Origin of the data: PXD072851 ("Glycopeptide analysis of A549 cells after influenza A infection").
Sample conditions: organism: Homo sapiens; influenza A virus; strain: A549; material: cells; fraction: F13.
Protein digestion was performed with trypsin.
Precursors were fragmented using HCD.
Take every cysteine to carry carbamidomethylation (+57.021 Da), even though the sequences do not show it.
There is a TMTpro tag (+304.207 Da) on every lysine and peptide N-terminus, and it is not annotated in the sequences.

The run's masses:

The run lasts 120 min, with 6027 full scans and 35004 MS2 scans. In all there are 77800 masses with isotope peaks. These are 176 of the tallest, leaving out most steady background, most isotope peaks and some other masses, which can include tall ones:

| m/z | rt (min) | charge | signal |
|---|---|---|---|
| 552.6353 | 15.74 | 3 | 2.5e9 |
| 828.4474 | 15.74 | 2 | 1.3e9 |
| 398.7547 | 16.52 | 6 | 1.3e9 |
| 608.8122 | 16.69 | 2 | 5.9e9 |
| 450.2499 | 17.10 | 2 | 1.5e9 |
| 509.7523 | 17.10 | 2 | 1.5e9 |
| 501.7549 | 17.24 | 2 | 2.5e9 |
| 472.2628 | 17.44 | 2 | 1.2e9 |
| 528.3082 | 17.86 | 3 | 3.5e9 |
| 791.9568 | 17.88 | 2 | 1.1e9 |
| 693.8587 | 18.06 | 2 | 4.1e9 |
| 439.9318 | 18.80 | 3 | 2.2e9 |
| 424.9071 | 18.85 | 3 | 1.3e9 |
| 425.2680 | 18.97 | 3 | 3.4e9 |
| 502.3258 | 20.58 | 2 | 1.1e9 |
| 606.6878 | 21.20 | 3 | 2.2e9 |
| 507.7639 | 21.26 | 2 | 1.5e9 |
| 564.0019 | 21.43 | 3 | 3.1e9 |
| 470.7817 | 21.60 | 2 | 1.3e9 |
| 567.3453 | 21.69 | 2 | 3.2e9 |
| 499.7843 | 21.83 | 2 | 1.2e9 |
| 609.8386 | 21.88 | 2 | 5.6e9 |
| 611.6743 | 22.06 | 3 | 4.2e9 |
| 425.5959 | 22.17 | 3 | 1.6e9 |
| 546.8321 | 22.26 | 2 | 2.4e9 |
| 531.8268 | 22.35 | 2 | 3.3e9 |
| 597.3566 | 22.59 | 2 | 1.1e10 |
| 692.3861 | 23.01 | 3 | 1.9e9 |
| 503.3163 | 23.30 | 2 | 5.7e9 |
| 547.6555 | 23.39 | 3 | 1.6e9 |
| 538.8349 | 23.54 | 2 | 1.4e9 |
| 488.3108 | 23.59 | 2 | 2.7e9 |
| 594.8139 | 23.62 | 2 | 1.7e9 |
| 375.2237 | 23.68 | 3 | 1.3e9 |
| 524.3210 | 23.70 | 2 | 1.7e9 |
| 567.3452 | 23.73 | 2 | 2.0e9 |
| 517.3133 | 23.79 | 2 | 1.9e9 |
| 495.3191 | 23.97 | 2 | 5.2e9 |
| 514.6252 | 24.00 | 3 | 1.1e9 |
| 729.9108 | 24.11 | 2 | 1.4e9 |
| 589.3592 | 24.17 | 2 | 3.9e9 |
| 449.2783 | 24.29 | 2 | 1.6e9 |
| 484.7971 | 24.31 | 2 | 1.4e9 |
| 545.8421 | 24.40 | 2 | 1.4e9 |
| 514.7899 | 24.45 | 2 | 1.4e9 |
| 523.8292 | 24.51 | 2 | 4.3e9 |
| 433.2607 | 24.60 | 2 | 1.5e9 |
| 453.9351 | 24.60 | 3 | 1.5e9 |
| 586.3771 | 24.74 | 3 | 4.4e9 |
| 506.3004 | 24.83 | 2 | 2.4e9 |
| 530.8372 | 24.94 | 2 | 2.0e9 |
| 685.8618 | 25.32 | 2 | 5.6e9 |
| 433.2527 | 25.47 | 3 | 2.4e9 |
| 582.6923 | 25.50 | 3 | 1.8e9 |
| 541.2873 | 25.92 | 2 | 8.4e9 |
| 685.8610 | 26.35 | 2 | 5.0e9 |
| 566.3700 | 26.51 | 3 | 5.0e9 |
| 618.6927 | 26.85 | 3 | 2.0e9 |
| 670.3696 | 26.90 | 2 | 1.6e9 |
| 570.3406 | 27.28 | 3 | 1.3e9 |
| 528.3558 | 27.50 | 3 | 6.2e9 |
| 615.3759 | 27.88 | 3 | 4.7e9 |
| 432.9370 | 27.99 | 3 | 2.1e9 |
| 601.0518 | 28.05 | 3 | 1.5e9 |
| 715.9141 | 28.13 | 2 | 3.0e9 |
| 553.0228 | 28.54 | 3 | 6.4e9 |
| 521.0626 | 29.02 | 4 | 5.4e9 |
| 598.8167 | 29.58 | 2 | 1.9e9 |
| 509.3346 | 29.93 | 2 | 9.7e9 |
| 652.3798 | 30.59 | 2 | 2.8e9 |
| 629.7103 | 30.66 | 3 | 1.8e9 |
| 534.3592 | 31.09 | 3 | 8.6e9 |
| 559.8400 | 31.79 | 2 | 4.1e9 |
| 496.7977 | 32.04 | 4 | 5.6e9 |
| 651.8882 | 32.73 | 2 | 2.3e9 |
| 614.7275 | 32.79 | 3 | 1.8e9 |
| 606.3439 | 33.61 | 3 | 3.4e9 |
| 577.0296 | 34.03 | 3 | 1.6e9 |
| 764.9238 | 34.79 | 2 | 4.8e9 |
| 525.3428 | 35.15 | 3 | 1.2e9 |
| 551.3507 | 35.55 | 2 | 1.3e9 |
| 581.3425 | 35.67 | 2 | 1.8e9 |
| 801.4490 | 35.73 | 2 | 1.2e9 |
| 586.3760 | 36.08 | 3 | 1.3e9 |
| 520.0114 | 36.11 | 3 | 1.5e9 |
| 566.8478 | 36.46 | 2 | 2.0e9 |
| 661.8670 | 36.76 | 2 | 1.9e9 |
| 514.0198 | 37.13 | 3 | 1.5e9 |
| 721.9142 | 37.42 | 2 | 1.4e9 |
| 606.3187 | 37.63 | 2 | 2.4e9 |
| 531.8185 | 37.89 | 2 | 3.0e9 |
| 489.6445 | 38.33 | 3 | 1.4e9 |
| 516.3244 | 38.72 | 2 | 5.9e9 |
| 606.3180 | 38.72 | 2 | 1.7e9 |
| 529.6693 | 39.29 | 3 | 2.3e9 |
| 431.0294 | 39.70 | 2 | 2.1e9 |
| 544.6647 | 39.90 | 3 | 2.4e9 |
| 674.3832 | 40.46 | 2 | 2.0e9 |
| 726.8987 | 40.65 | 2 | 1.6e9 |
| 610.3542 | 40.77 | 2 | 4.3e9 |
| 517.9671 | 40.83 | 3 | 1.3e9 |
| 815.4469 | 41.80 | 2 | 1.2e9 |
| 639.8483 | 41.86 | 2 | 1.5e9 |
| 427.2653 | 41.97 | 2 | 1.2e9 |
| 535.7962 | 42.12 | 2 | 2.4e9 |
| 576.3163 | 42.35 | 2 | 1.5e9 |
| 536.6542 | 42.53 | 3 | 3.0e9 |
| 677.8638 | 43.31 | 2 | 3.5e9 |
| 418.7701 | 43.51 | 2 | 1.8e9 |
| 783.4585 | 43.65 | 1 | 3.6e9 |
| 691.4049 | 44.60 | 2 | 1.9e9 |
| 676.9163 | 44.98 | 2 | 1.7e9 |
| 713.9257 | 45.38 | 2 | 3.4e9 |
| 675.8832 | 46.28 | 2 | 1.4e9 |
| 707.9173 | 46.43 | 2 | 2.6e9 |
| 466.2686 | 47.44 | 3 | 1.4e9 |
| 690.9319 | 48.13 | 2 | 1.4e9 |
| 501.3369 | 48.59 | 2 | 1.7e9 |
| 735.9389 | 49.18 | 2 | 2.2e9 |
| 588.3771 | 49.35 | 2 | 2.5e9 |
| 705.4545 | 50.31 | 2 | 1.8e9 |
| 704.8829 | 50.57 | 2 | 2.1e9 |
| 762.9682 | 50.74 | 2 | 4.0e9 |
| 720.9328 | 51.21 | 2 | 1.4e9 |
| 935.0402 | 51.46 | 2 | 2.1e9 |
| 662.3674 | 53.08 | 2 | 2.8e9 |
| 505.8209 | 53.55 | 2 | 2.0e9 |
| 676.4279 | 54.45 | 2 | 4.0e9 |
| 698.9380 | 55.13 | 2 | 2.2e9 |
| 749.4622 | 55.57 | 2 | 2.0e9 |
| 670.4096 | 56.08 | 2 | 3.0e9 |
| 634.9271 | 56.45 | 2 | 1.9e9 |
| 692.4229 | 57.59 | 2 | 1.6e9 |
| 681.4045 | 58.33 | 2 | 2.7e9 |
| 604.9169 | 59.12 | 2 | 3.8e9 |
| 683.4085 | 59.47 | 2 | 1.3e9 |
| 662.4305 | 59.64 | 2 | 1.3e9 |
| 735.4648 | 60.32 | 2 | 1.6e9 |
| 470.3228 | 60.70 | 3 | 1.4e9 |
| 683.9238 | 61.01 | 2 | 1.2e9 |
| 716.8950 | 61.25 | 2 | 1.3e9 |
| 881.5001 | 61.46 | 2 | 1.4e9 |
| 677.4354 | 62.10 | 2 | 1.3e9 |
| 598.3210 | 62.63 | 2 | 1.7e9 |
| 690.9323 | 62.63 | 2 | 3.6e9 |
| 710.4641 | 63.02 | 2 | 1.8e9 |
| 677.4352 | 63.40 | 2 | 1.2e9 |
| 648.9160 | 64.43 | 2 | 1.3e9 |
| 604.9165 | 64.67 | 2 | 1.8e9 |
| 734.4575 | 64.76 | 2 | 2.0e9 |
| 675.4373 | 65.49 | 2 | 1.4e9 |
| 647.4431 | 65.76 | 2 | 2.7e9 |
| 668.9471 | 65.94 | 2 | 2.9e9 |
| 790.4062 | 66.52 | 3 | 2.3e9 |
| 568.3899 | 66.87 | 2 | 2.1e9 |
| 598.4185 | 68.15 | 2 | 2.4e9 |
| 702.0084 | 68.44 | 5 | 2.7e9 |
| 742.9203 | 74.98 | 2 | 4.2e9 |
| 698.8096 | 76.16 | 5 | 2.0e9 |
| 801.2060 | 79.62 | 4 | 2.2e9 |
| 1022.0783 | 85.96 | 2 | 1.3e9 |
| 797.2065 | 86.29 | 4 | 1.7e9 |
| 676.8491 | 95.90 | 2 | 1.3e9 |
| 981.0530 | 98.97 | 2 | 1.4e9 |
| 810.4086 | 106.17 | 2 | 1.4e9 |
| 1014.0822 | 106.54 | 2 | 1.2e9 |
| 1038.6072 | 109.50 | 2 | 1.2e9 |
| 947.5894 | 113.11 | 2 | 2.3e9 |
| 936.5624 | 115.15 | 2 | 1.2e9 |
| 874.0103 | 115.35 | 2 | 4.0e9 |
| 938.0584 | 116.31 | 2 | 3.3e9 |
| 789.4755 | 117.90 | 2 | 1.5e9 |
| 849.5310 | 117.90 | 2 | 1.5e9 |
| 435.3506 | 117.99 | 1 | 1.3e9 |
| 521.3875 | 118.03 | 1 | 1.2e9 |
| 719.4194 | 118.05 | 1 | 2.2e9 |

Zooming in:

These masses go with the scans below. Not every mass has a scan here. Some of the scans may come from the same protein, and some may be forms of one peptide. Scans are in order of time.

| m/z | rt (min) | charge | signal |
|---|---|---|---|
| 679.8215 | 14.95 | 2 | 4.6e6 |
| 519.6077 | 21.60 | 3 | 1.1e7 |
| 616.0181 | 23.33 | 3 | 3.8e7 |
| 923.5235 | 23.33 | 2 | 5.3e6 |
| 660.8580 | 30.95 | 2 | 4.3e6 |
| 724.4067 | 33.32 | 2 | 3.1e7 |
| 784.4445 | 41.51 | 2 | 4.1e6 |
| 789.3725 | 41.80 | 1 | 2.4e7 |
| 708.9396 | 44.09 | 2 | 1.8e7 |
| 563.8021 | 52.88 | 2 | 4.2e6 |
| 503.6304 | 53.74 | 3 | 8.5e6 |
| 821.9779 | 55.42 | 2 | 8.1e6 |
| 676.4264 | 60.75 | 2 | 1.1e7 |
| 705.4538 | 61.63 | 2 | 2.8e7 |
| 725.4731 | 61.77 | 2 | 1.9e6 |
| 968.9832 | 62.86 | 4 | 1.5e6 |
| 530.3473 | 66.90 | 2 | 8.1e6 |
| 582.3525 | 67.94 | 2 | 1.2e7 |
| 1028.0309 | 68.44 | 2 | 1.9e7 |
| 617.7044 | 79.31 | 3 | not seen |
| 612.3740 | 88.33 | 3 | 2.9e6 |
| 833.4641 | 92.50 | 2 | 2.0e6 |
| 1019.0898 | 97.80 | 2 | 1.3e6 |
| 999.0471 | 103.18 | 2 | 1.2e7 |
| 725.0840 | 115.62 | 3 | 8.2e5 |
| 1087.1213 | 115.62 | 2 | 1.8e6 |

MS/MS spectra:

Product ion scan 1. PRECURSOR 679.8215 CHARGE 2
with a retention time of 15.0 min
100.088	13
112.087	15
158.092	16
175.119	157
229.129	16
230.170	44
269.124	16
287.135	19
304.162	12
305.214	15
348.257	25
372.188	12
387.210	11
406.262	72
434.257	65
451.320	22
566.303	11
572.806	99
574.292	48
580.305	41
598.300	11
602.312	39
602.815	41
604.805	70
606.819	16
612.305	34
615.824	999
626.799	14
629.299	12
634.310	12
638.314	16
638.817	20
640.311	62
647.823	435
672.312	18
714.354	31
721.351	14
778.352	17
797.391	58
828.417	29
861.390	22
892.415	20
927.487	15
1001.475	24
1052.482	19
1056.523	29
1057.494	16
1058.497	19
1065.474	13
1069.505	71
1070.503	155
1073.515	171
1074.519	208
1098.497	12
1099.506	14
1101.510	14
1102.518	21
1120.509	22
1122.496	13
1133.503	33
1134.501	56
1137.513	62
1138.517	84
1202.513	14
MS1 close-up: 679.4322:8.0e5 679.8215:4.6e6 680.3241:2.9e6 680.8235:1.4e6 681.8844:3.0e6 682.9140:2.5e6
What it could be:
  EM[Oxidation]GM[Oxidation]GNVER: fairly high
Assignments: precursor-CH4SO²⁺ (647.823), y1 (175.119), a1 (406.262), b1 (434.257), y5 (574.292), y7-CH4SO (714.354), y8-CH4SO (861.390), b6-CH4SO (892.415), y2-NH3 (287.135), y7 (778.352), b3 (638.314), y1-NH3 (158.092), imm(R-NH3) (112.087), cleaved tag (305.214), b4-CH4SO (721.351), y2 (304.162)

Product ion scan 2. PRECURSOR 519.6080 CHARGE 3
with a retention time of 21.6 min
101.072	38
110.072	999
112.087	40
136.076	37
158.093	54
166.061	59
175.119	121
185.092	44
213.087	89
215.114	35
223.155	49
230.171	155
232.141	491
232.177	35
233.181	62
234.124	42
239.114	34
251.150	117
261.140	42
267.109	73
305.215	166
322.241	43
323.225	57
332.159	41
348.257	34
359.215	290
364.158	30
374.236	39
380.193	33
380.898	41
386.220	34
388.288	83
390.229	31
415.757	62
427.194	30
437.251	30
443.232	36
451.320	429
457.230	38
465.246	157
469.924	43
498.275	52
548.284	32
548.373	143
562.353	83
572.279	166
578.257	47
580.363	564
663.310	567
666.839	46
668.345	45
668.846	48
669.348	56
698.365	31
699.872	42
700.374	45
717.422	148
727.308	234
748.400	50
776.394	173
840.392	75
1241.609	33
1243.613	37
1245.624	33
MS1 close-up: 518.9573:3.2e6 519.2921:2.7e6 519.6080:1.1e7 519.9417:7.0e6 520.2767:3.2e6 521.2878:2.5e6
What it could be:
  CM[Oxidation]DLHEK: high
Assignments: imm(H) (110.072), b3-CH4SO (663.310), y2 (580.363), y1 (451.320), y3²⁺ (359.215), b3 (727.308), b4-CH4SO (776.394), cleaved tag (305.215), b1 (465.246), y3 (717.422), int. LH (251.150), y2-H2O (562.353), b4 (840.392), int. HE (267.109), y4²⁺ (415.757), precursor-CH4SO³⁺ (498.275), int. LH-CO (223.155), int. HE-CO (239.114), int. LHE (380.193), b2-CH4SO (548.284), a1 (437.251)

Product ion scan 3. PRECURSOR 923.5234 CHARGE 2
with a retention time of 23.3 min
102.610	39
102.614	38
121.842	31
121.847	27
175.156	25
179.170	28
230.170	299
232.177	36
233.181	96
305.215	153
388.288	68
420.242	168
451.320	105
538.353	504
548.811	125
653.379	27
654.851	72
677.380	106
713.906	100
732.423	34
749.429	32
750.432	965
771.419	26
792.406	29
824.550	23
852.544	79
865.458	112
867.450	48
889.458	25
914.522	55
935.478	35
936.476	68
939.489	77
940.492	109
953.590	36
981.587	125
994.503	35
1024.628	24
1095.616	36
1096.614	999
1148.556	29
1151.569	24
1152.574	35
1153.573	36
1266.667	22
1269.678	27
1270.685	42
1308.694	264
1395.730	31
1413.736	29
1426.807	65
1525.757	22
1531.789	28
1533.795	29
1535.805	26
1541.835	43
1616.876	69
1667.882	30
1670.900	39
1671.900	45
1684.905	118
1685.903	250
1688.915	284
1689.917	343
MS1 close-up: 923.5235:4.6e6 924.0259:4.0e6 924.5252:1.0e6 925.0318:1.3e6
What it could be:
  DKEDPDSK: high
Assignments: b4 (1096.614), y4 (750.432), y2 (538.353), b6 (1308.694), b1 (420.242), cleaved tag (305.215), b4²⁺ (548.811), b3 (981.587), y5 (865.458), int. KED (677.380), y1 (451.320), y7²⁺ (713.906), b2 (852.544), b6²⁺ (654.851), y7 (1426.807), precursor-H2O²⁺ (914.522), a3 (953.590), y6 (994.503), y4-H2O (732.423), b7 (1395.730), y3 (653.379), a2 (824.550)

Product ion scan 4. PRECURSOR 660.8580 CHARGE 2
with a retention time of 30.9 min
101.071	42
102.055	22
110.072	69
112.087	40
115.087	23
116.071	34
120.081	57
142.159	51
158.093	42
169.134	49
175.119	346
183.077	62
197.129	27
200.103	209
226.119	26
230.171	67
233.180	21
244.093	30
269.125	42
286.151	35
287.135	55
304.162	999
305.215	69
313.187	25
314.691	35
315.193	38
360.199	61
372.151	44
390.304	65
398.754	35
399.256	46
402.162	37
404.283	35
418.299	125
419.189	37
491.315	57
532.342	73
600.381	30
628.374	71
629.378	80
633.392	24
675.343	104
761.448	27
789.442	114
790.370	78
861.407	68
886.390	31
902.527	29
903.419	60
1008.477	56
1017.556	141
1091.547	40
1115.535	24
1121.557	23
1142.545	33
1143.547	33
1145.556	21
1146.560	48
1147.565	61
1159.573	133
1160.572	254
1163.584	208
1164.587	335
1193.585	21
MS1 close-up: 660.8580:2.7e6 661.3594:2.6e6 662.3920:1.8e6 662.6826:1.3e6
What it could be:
  INEQIDER: high
Assignments: y2 (304.162), y1 (175.119), b6 (1017.556), b1 (418.299), b4 (789.442), b2 (532.342), cleaved tag (305.215), a1 (390.304), y7 (903.419), y2-NH3 (287.135), int. NEQ (372.151), y1-NH3 (158.093), imm(Q) (101.071), imm(R-NH3) (112.087), y3-NH3 (402.162), y3 (419.189), y2-H2O (286.151), y7-NH3 (886.390), int. NE (244.093), b5 (902.527), a4 (761.448), a3 (633.392), imm(E) (102.055)

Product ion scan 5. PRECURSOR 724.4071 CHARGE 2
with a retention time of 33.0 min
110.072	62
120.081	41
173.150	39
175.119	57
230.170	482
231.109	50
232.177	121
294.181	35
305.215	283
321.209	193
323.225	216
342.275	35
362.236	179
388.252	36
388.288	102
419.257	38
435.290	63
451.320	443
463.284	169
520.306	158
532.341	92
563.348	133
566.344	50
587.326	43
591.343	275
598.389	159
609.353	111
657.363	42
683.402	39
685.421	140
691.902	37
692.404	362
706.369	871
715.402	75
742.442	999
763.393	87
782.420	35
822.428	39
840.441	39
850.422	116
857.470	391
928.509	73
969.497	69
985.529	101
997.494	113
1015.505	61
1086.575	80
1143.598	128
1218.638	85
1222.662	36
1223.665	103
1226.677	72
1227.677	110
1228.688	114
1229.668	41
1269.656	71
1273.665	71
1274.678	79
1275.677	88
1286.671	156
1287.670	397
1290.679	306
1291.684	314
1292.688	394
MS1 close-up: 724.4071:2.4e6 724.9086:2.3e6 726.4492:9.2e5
What it could be:
  M[Oxidation]LTTDDK: low
Assignments: y1 (451.320), precursor-CH4SO²⁺ (692.404), cleaved tag (305.215), b6 (997.494), precursor-H2O²⁺ (715.402), y2 (566.344), y4 (782.420)

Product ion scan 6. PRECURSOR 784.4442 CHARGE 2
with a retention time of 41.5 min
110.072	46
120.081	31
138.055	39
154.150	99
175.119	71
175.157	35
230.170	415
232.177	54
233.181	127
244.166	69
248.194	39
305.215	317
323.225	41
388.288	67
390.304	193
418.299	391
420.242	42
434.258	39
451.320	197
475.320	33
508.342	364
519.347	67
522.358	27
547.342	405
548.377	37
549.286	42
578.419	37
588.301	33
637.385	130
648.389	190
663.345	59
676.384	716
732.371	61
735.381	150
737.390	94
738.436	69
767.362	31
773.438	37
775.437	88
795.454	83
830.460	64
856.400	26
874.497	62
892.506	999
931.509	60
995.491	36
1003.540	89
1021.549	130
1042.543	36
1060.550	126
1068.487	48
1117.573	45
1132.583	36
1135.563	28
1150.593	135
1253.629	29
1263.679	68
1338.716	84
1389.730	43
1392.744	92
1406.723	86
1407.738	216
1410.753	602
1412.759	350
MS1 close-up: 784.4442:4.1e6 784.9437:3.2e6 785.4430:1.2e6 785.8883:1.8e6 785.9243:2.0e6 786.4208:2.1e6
What it could be:
  LEEPGTEGK: high
Assignments: y6 (892.506), b3 (676.384), b2 (547.342), b1 (418.299), y2 (508.342), cleaved tag (305.215), y1 (451.320), a1 (390.304), a3 (648.389), y8 (1150.593), y7 (1021.549), y3 (637.385), b7 (1060.550), y7-H2O (1003.540), precursor-H2O²⁺ (775.437), y5 (795.454), y4 (738.436), a2 (519.347), b5 (830.460), y6-H2O (874.497), b6 (931.509), b8 (1117.573), b4 (773.438), y8-H2O (1132.583), b7-H2O (1042.543)

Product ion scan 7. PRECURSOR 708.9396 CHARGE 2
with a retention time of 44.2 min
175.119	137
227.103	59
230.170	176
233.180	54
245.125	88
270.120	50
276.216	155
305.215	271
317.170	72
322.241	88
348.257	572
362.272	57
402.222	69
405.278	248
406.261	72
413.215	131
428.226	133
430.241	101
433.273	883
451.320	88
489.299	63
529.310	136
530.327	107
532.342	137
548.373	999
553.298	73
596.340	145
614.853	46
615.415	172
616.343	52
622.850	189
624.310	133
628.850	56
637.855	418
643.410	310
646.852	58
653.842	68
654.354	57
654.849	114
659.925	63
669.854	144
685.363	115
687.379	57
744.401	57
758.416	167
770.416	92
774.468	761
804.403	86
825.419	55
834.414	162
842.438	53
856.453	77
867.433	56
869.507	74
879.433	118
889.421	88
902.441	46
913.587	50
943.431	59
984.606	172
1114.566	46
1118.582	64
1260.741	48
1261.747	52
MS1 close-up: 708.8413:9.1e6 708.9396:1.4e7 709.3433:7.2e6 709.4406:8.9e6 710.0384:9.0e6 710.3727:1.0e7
What it could be:
  QPIPEPK: fairly high
Assignments: y2 (548.373), b1 (433.273), y4 (774.468), b3 (643.410), cleaved tag (305.215), a1 (405.278), a3 (615.415), y6 (984.606), b2 (530.327), y1 (451.320), b5 (869.507)

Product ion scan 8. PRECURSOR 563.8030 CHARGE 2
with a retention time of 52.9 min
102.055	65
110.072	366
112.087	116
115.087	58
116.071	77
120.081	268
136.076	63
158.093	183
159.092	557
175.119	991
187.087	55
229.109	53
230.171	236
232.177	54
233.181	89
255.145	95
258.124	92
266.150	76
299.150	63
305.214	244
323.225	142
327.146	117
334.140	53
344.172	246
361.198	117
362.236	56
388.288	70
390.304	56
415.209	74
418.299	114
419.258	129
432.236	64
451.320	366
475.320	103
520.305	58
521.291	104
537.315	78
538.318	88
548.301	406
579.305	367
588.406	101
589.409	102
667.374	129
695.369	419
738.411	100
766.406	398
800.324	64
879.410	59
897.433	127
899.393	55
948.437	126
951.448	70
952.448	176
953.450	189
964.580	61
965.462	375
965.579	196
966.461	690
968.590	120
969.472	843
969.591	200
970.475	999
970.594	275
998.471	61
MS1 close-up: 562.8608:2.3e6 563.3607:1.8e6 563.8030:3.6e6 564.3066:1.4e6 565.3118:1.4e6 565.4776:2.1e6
What it could be:
  GGEFAWR: high
Assignments: y1 (175.119), imm(W) (159.092), b4 (695.369), b3 (548.301), b5 (766.406), y4 (579.305), imm(F) (120.081), y2-NH3 (344.172), cleaved tag (305.214), y1-NH3 (158.093), b2 (419.258), a4 (667.374), y2 (361.198), imm(R-NH3) (112.087), a5 (738.411), y3-NH3 (415.209), imm(E) (102.055), y3 (432.236), a3 (520.305), b1 (362.236), int. GEF (334.140)

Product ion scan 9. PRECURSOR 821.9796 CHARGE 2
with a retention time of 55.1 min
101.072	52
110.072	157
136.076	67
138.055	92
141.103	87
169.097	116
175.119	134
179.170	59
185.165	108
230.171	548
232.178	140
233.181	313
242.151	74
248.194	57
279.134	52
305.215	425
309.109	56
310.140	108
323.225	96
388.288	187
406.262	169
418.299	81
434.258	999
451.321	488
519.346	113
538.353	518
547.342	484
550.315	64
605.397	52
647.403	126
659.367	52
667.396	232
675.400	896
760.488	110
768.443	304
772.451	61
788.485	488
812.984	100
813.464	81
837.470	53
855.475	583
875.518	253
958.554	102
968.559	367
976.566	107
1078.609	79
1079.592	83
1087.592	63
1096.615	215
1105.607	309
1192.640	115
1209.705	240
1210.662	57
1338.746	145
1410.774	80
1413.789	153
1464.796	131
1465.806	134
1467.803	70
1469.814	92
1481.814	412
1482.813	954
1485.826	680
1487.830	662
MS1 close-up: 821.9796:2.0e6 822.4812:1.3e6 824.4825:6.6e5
What it could be:
  ELQLSTESK: high
Assignments: b1 (434.258), b3 (675.400), y5 (855.475), y2 (538.353), b4 (788.485), y1 (451.321), b2 (547.342), cleaved tag (305.215), y6 (968.559), b7 (1105.607), y4 (768.443), b5 (875.518), y8 (1209.705), y3 (667.396), y7 (1096.615), a1 (406.262), a3 (647.403), b8 (1192.640), a2 (519.346), a4 (760.488), b6 (976.566), b6-H2O (958.554), y7-NH3 (1079.592), precursor-NH3²⁺ (813.464), y7-H2O (1078.609), int. LQ (242.151), b7-H2O (1087.592), y5-H2O (837.470), imm(Q) (101.072)

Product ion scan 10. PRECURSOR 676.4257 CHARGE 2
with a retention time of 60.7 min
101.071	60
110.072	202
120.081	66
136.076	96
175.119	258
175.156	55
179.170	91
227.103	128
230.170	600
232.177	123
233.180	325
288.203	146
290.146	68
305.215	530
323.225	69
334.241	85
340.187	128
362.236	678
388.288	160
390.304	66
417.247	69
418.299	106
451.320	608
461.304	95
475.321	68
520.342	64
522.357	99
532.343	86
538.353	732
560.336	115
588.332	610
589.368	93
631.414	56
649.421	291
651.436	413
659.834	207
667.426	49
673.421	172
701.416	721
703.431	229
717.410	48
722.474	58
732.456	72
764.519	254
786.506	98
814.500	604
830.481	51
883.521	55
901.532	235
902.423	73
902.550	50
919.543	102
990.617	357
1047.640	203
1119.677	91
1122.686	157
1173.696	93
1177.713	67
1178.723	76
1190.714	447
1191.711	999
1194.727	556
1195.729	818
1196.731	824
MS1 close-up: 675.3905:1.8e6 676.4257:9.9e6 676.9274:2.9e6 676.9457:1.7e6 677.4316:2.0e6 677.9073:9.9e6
What it could be:
  GPELLSK: low
  GPEIISK: low
Mass alone cannot separate the I and L versions.
Assignments, taking the likeliest candidate: y2 (538.353), b4 (701.416), b1 (362.236), b3 (588.332), y1 (451.320), b5 (814.500), cleaved tag (305.215), y3 (651.436), y6 (990.617), y4 (764.519), b6 (901.532), a4 (673.421), int. PEL (340.187), a3 (560.336), a5 (786.506), a1 (334.241), y2-H2O (520.342), b6-H2O (883.521), precursor-H2O²⁺ (667.426)

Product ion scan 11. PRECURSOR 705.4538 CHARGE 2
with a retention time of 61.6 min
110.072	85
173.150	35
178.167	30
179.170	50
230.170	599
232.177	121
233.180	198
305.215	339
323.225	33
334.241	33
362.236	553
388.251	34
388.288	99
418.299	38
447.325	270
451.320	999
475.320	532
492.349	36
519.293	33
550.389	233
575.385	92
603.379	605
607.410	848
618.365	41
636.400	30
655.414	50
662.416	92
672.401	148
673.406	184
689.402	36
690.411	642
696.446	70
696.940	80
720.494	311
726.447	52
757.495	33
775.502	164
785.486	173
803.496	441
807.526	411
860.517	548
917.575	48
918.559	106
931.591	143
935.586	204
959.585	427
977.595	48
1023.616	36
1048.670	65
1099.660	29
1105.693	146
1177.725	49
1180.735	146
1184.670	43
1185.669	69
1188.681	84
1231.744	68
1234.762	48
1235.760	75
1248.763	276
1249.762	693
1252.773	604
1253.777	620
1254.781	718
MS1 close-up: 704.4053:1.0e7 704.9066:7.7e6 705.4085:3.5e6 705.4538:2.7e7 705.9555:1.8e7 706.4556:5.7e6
What it could be:
  GIQSLGVK: high
Assignments: y1 (451.320), y3 (607.410), b4 (690.411), b3 (603.379), b1 (362.236), b6 (860.517), b2 (475.320), b5 (803.496), b7 (959.585), y5 (807.526), cleaved tag (305.215), y4 (720.494), a2 (447.325), y2 (550.389), y6 (935.586), b5-H2O (785.486), a5 (775.502), b4-H2O (672.401), a7 (931.591), y6-NH3 (918.559), a4 (662.416), a3 (575.385), precursor-NH3²⁺ (696.940), precursor-H2O²⁺ (696.446), y7 (1048.670), y6-H2O (917.575), a1 (334.241)

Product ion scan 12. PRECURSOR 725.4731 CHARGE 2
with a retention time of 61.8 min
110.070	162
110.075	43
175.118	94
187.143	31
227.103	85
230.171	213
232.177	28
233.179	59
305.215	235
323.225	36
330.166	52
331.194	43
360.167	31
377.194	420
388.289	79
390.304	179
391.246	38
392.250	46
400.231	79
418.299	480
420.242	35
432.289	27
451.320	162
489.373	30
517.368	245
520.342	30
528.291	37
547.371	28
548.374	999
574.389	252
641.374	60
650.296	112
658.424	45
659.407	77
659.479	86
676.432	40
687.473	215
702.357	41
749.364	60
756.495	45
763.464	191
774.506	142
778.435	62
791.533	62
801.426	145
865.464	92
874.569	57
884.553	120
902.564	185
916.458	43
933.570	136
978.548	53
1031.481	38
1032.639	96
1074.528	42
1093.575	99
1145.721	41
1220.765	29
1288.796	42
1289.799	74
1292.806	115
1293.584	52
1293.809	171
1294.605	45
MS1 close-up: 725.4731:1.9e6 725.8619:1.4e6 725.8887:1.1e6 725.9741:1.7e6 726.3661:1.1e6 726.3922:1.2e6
What it could be:
  LVGISQPK: fairly high
Assignments: y2 (548.374), b1 (418.299), b3 (574.389), b2 (517.368), cleaved tag (305.215), b4 (687.473), y4 (763.464), b6 (902.564), a1 (390.304), y1 (451.320), b5 (774.506), y6 (933.570), b6-H2O (884.553), y7 (1032.639), a4 (659.479), y3-NH3 (659.407), a6 (874.569), y3-H2O (658.424), b5-H2O (756.495), y3 (676.432), a2 (489.373)

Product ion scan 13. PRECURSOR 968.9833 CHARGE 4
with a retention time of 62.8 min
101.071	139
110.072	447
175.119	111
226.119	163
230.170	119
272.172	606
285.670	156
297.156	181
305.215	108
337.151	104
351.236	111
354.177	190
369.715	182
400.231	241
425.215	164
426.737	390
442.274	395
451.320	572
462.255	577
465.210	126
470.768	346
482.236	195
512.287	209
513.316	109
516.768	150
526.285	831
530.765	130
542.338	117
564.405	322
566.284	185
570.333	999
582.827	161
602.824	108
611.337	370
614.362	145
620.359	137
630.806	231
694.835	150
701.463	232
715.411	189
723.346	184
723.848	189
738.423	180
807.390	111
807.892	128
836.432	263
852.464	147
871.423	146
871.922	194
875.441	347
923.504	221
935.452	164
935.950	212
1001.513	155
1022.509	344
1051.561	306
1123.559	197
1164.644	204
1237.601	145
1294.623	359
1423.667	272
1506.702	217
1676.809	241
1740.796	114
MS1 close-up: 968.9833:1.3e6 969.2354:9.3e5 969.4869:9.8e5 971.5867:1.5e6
What it could be:
  TVDTDSHAEQGPAQQPQAQVEDADAFEHIK at M+2: fairly high
Assignments: y1 (451.320), imm(H) (110.072), y2 (564.405), b5 (836.432), y3 (701.463), b9²⁺ (630.806), b15²⁺ M+1 (935.950), int. QQPQ (482.236), b14²⁺ M+1 (871.922), int. QQP (354.177), b11²⁺ M+1 (723.848), b8²⁺ (566.284), b11²⁺ (723.346), int. PAQ (297.156), int. PAQQ (425.215), b15²⁺ (935.452), int. GPA (226.119), y15²⁺ (1001.513), b10²⁺ (694.835), b14²⁺ (871.423), imm(Q) (101.071), b3 (620.359), b7²⁺ (530.765), b13²⁺ M+1 (807.892), y3²⁺ (351.236), b13²⁺ (807.390), cleaved tag (305.215)

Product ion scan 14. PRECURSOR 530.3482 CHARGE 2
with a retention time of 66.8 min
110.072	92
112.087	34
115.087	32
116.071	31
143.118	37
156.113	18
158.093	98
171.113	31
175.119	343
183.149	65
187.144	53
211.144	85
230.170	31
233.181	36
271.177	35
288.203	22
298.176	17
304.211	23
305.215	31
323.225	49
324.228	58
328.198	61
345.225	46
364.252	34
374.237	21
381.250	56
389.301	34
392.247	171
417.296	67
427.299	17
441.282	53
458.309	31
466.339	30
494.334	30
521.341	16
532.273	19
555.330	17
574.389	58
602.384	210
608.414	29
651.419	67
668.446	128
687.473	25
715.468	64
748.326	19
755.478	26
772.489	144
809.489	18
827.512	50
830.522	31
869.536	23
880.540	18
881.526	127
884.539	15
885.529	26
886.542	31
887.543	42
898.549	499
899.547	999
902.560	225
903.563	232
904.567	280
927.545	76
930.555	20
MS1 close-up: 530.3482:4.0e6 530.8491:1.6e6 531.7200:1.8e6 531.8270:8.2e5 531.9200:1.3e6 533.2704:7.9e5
What it could be:
  SPLLGLR: high
Assignments: y1 (175.119), b3 (602.384), b1 (392.247), b5 (772.489), y6 (668.446), y1-NH3 (158.093), y6-NH3 (651.419), b4 (715.468), y3-NH3 (328.198), int. PLL (324.228), a3 (574.389), int. PLLG (381.250), y4-NH3 (441.282), y3 (345.225), y2-NH3 (271.177), a1 (364.252), imm(R-NH3) (112.087), cleaved tag (305.215), y4 (458.309), int. PLLGL (494.334), a4 (687.473), y2 (288.203), precursor-H2O²⁺ (521.341)

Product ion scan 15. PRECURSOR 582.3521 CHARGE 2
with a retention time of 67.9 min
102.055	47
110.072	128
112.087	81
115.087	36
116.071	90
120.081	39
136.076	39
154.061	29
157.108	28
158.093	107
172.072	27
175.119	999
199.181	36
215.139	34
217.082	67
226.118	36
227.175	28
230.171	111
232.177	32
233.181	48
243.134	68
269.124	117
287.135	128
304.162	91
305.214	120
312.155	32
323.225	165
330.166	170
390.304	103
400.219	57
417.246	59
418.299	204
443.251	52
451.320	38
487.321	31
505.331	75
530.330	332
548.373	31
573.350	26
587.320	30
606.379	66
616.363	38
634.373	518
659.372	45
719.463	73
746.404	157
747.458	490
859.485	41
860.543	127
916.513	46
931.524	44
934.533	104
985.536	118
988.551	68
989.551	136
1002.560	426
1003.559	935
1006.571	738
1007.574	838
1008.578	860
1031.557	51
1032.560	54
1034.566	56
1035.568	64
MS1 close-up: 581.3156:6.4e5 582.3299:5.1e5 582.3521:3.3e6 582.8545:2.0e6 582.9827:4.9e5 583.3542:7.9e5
What it could be:
  ISELLER: low
  ISELIER: very low
  LSEIIER: very low
Mass alone cannot separate the I and L versions.
Assignments, taking the likeliest candidate: y1 (175.119), b3 (634.373), b4 (747.458), y4 (530.330), b1 (418.299), int. SEL (330.166), y6 (746.404), y2-NH3 (287.135), b5 (860.543), cleaved tag (305.214), y1-NH3 (158.093), a1 (390.304), y2 (304.162), imm(R-NH3) (112.087), b2 (505.331), a4 (719.463), a3 (606.379), y3 (417.246), y3-NH3 (400.219), int. SELL (443.251), imm(E) (102.055), y5 (659.372), b3-H2O (616.363), int. SEL-H2O (312.155), b2-H2O (487.321), y1-H2O (157.108), precursor-H2O²⁺ (573.350)

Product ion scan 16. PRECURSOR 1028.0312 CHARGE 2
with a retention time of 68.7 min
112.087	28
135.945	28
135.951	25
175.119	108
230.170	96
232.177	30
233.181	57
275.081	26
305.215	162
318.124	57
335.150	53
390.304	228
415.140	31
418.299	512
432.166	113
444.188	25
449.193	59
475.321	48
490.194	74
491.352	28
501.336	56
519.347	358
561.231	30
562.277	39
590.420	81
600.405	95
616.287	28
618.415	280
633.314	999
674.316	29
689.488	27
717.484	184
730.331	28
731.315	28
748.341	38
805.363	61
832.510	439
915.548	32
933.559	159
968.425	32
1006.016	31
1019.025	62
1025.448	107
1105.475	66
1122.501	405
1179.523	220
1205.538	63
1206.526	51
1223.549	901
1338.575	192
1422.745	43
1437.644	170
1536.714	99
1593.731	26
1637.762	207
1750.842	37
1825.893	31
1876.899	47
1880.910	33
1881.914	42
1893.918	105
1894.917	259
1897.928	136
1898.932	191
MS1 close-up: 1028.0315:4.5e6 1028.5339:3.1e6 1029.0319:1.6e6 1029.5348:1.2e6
What it could be:
  LTVVDTPGYGDAINCR: high
Assignments: y5 (633.314), y11 (1223.549), b1 (418.299), b5 (832.510), y10 (1122.501), b2 (519.347), b3 (618.415), a1 (390.304), y15 (1637.762), y12 (1338.575), b4 (717.484), y13 (1437.644), cleaved tag (305.215), b6 (933.559), y3-NH3 (432.166), y1 (175.119), y9 (1025.448), y14 (1536.714), b3-H2O (600.405), a3 (590.420), int. PGYGD (490.194), y10-NH3 (1105.475), y11-H2O (1205.538), precursor-H2O²⁺ (1019.025), y7 (805.363), y3 (449.193), y2-NH3 (318.124), b2-H2O (501.336), y2 (335.150), y11-NH3 (1206.526), b11 (1422.745), y4 (562.277), y6 (748.341), b6-H2O (915.548), y8 (968.425), int. PGYGDA (561.231), y5-NH3 (616.287), a2 (491.352), y6-NH3 (731.315), y6-H2O (730.331), imm(R-NH3) (112.087), a4 (689.488), int. NC (275.081)

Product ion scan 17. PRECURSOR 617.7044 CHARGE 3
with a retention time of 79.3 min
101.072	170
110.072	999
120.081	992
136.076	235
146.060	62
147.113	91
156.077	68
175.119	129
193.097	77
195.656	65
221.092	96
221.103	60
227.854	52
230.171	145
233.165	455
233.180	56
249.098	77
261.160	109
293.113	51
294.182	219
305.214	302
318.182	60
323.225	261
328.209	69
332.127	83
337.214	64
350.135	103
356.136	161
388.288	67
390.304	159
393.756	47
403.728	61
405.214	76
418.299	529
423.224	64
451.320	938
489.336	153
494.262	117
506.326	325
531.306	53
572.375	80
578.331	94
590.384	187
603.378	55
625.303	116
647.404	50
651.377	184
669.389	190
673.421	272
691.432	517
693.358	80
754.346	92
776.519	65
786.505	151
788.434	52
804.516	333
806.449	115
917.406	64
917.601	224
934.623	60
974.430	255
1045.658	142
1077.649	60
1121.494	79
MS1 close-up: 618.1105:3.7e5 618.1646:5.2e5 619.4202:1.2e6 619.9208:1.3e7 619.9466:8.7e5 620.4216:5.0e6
What it could be:
  LSSLVIQM[Oxidation]AHK: low
  LSSVLIQM[Oxidation]AHK: very low
These differ by one swap of neighbours.
Assignments, taking the likeliest candidate: imm(H) (110.072), y1 (451.320), b1 (418.299), b5 (804.516), cleaved tag (305.214), b6 (917.601), imm(Q) (101.072), a1 (390.304), b5-H2O (786.505), b7 (1045.658), y4 (806.449), a5 (776.519), y4²⁺ (403.728)

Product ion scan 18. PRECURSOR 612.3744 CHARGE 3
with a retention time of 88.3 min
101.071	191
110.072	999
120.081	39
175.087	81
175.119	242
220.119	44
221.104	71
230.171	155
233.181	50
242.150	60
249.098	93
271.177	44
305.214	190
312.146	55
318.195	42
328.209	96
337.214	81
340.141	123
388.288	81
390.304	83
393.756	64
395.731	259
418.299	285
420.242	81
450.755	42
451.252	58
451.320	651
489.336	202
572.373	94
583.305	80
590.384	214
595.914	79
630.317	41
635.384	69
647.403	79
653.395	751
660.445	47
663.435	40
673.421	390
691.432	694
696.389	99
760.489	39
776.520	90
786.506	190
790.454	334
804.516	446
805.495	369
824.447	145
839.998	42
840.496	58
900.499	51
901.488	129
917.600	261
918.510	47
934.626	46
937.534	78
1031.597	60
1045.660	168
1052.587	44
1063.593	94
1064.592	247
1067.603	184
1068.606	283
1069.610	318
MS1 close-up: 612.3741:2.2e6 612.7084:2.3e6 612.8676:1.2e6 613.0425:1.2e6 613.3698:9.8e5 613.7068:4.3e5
What it could be:
  LSSLVIQMAHK: medium
  LSSVLIQMAHK: very low
These differ by one swap of neighbours.
Assignments, taking the likeliest candidate: imm(H) (110.072), y1 (451.320), b5 (804.516), y4 (790.454), b1 (418.299), b6 (917.600), y4²⁺ (395.731), imm(Q) (101.071), cleaved tag (305.214), b5-H2O (786.506), b7 (1045.660), y5-NH3 (901.488), a5 (776.520), a1 (390.304), y6 (1031.597), y5-NH3²⁺ (451.252), y5 (918.510)

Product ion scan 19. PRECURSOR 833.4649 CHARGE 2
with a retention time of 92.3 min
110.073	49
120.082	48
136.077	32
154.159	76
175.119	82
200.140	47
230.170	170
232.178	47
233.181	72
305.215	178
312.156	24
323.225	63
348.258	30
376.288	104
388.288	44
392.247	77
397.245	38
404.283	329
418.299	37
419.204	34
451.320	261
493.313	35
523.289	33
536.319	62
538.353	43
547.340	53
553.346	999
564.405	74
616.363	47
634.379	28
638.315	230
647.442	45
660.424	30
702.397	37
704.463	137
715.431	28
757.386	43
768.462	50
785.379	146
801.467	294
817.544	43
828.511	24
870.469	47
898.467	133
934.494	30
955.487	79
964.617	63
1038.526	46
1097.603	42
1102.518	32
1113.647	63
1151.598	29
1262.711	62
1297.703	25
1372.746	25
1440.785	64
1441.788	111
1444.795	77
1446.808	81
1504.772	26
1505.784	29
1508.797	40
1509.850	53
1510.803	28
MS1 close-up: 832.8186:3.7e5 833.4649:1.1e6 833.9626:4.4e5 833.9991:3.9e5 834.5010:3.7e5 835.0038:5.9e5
What it could be:
  SMDFIGM[Oxidation]IK: high
Assignments: precursor-CH4SO²⁺ (801.467), y1 (451.320), b3 (638.315), cleaved tag (305.215), b4 (785.379), y4-CH4SO (704.463), b5 (898.467), b6 (955.487), b1 (392.247), y2 (564.405), y6-CH4SO (964.617), y4 (768.462), imm(F) (120.082), a5 (870.469), b7-CH4SO (1038.526), y3-CH4SO (647.442), y5-CH4SO (817.544), a4 (757.386), b2 (523.289), b7 (1102.518)

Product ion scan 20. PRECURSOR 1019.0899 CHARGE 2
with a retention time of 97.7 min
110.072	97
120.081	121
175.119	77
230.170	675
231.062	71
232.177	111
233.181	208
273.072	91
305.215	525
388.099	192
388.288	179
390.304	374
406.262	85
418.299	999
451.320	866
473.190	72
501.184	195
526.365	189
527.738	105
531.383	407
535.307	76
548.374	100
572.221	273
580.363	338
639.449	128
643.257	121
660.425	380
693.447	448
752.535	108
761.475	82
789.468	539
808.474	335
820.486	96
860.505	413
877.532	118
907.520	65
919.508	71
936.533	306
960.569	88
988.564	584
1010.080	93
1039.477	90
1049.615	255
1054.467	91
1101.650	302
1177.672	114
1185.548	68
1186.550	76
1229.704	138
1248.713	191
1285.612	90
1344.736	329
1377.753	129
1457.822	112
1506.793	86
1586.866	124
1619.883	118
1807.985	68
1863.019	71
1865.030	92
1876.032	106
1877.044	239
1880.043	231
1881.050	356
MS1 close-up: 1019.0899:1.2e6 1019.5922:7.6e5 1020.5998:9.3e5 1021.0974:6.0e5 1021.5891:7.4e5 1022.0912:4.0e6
What it could be:
  LLEEAQLQDLEK: high
Assignments: b1 (418.299), y1 (451.320), b6 (988.564), b4 (789.468), cleaved tag (305.215), y3 (693.447), b5 (860.505), b2 (531.383), b3 (660.425), a1 (390.304), y2 (580.363), y4 (808.474), b9 (1344.736), y5 (936.533), b7 (1101.650), y6 (1049.615), y8 (1248.713), b8 (1229.704), y9 (1377.753), b11 (1586.866), y11 (1619.883), y7 (1177.672), b10 (1457.822), precursor-H2O²⁺ (1010.080), a6 (960.569), y10 (1506.793), a4 (761.475), y5-NH3 (919.508)

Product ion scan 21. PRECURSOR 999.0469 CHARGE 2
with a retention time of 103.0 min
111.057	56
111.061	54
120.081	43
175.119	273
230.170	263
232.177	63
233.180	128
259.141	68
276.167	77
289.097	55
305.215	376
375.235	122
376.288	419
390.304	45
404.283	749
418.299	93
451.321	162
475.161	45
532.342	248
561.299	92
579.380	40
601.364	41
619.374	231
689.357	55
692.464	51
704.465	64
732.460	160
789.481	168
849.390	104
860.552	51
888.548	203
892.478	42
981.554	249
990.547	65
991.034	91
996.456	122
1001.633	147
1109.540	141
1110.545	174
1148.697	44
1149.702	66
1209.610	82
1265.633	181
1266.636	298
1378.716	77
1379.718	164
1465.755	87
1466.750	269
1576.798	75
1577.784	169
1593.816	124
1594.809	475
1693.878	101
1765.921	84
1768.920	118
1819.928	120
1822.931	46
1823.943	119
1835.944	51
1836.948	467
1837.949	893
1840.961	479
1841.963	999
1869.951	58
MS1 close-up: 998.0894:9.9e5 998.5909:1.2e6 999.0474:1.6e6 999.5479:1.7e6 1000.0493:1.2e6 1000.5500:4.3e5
What it could be:
  VQSLGVLFCQGEVTR: high
Assignments: b1 (404.283), a1 (376.288), cleaved tag (305.215), y1 (175.119), b2 (532.342), b3 (619.374), b6 (888.548), y11 (1265.633), y9 M+1 (1110.545), b5 (789.481), b4 (732.460), b7 (1001.633), y9 (1109.540), y14 (1593.816), y3 (375.235), y8 (996.456), y7 (849.390), y5 (561.299), y13 (1465.755), y12 (1378.716), y2 (276.167), y2-NH3 (259.141), a4 (704.465), y6 (689.357), a6 (860.552), int. CQGE (475.161), b8 (1148.697), imm(F) (120.081), b3-H2O (601.364)

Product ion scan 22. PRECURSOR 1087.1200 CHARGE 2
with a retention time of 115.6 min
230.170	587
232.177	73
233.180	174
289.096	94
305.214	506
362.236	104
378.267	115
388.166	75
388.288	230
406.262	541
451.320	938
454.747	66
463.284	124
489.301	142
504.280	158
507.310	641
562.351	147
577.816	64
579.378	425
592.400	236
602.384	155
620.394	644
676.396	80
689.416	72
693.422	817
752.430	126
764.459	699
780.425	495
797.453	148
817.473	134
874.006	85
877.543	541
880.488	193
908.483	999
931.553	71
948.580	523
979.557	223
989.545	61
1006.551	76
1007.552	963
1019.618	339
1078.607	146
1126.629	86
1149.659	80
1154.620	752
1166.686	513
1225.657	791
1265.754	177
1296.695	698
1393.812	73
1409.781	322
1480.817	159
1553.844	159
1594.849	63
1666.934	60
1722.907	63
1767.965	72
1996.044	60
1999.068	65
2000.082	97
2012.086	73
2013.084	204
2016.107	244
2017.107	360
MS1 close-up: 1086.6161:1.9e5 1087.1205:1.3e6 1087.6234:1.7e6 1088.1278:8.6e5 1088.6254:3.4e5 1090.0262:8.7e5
What it could be:
  TTICQVFAALANQK: high
Assignments: b5 (908.483), b6 (1007.552), y1 (451.320), y3 (693.422), b8 (1225.657), b7 (1154.620), y4 (764.459), b9 (1296.695), b3 (620.394), b2 (507.310), b1 (406.262), y5 (877.543), y6 (948.580), y8 (1166.686), cleaved tag (305.214), b4 (780.425), y2 (579.378), y7 (1019.618), b10 (1409.781), a3 (592.400), a6 (979.557), a5 (880.488), y9 (1265.754), y11 (1553.844), b11 (1480.817), b3-H2O (602.384), y2-NH3 (562.351), precursor-NH3²⁺ (1078.607), b2-H2O (489.301), a4 (752.430), a1 (378.267), int. CQ (289.096), a7 (1126.629), y3-NH3 (676.396), y8-NH3 (1149.659), int. CQV (388.166), y10 (1393.812), y13 (1767.965), y6-NH3 (931.553), b13 (1722.907), b12 (1594.849), b6-H2O (989.545), y12 (1666.934)

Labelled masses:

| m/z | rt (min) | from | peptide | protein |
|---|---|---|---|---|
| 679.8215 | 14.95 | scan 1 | EM[Oxidation]GM[Oxidation]GNVER | MDN1 |
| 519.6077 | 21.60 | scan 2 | CM[Oxidation]DLHEK | PARP4 |
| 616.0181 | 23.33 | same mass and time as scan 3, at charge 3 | DKEDPDSK | MDN1 |
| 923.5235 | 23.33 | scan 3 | DKEDPDSK | MDN1 |
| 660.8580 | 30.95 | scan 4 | INEQIDER | MDN1 |
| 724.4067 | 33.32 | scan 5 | M[Oxidation]LTTDDK (only a guess) | FOXRED1, if the peptide is right |
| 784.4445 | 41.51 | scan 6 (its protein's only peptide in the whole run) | LEEPGTEGK | WWC1 (rests on one peptide) |
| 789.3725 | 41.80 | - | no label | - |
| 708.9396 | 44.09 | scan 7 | QPIPEPK | MDN1 |
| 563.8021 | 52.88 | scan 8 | GGEFAWR | MDN1 |
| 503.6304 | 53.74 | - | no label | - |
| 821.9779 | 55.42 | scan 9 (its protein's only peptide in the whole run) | ELQLSTESK | PIBF1 (rests on one peptide) |
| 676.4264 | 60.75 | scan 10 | GPELLSK (I or L uncertain) | AFG2A (or a close relative) |
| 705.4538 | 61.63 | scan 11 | GIQSLGVK | PARP4 |
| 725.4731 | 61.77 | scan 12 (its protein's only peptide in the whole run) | LVGISQPK | PTPRJ (rests on one peptide) |
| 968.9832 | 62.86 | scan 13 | TVDTDSHAEQGPAQQPQAQVEDADAFEHIK at M+2 | MDN1 |
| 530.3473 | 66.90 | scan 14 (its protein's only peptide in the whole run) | SPLLGLR | AQP11 (rests on one peptide) |
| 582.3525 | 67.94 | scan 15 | ISELLER (I or L uncertain) | MDN1 (or a close relative) |
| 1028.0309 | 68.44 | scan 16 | LTVVDTPGYGDAINCR | SEPTIN2 |
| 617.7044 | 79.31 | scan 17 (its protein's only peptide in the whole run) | LSSLVIQM[Oxidation]AHK (uncertain) | AKAP4, if the peptide is right (rests on one peptide) |
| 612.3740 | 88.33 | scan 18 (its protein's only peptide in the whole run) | LSSLVIQMAHK (uncertain) | AKAP4, if the peptide is right (rests on one peptide) |
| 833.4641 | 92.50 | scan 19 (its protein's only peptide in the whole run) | SMDFIGM[Oxidation]IK | VPS35L (rests on one peptide) |
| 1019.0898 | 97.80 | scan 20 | LLEEAQLQDLEK | MDN1 |
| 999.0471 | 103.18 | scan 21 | VQSLGVLFCQGEVTR | FOXRED1 |
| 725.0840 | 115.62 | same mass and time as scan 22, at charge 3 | TTICQVFAALANQK | MDN1 |
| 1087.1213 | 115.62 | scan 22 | TTICQVFAALANQK | MDN1 |

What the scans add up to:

- Scans 1, 3, 4, 7, 8, 13, 15, 20 and 22: 9 peptides of Midasin (MDN1, Q9NU22). These scans cover residues 222-233, 1025-1031, 1397-1410, 1800-1806, 4216-4224, 4578-4584, 4710-4717, 4849-4856 and 5123-5152 of its 5596 residues. 1 of the peptides could also come from a close relative.
- Scans 2 and 11: 2 peptides of Protein mono-ADP-ribosyltransferase PARP4 (PARP4, Q9UKK3). These scans cover residues 510-516 and 1611-1618 of its 1724 residues.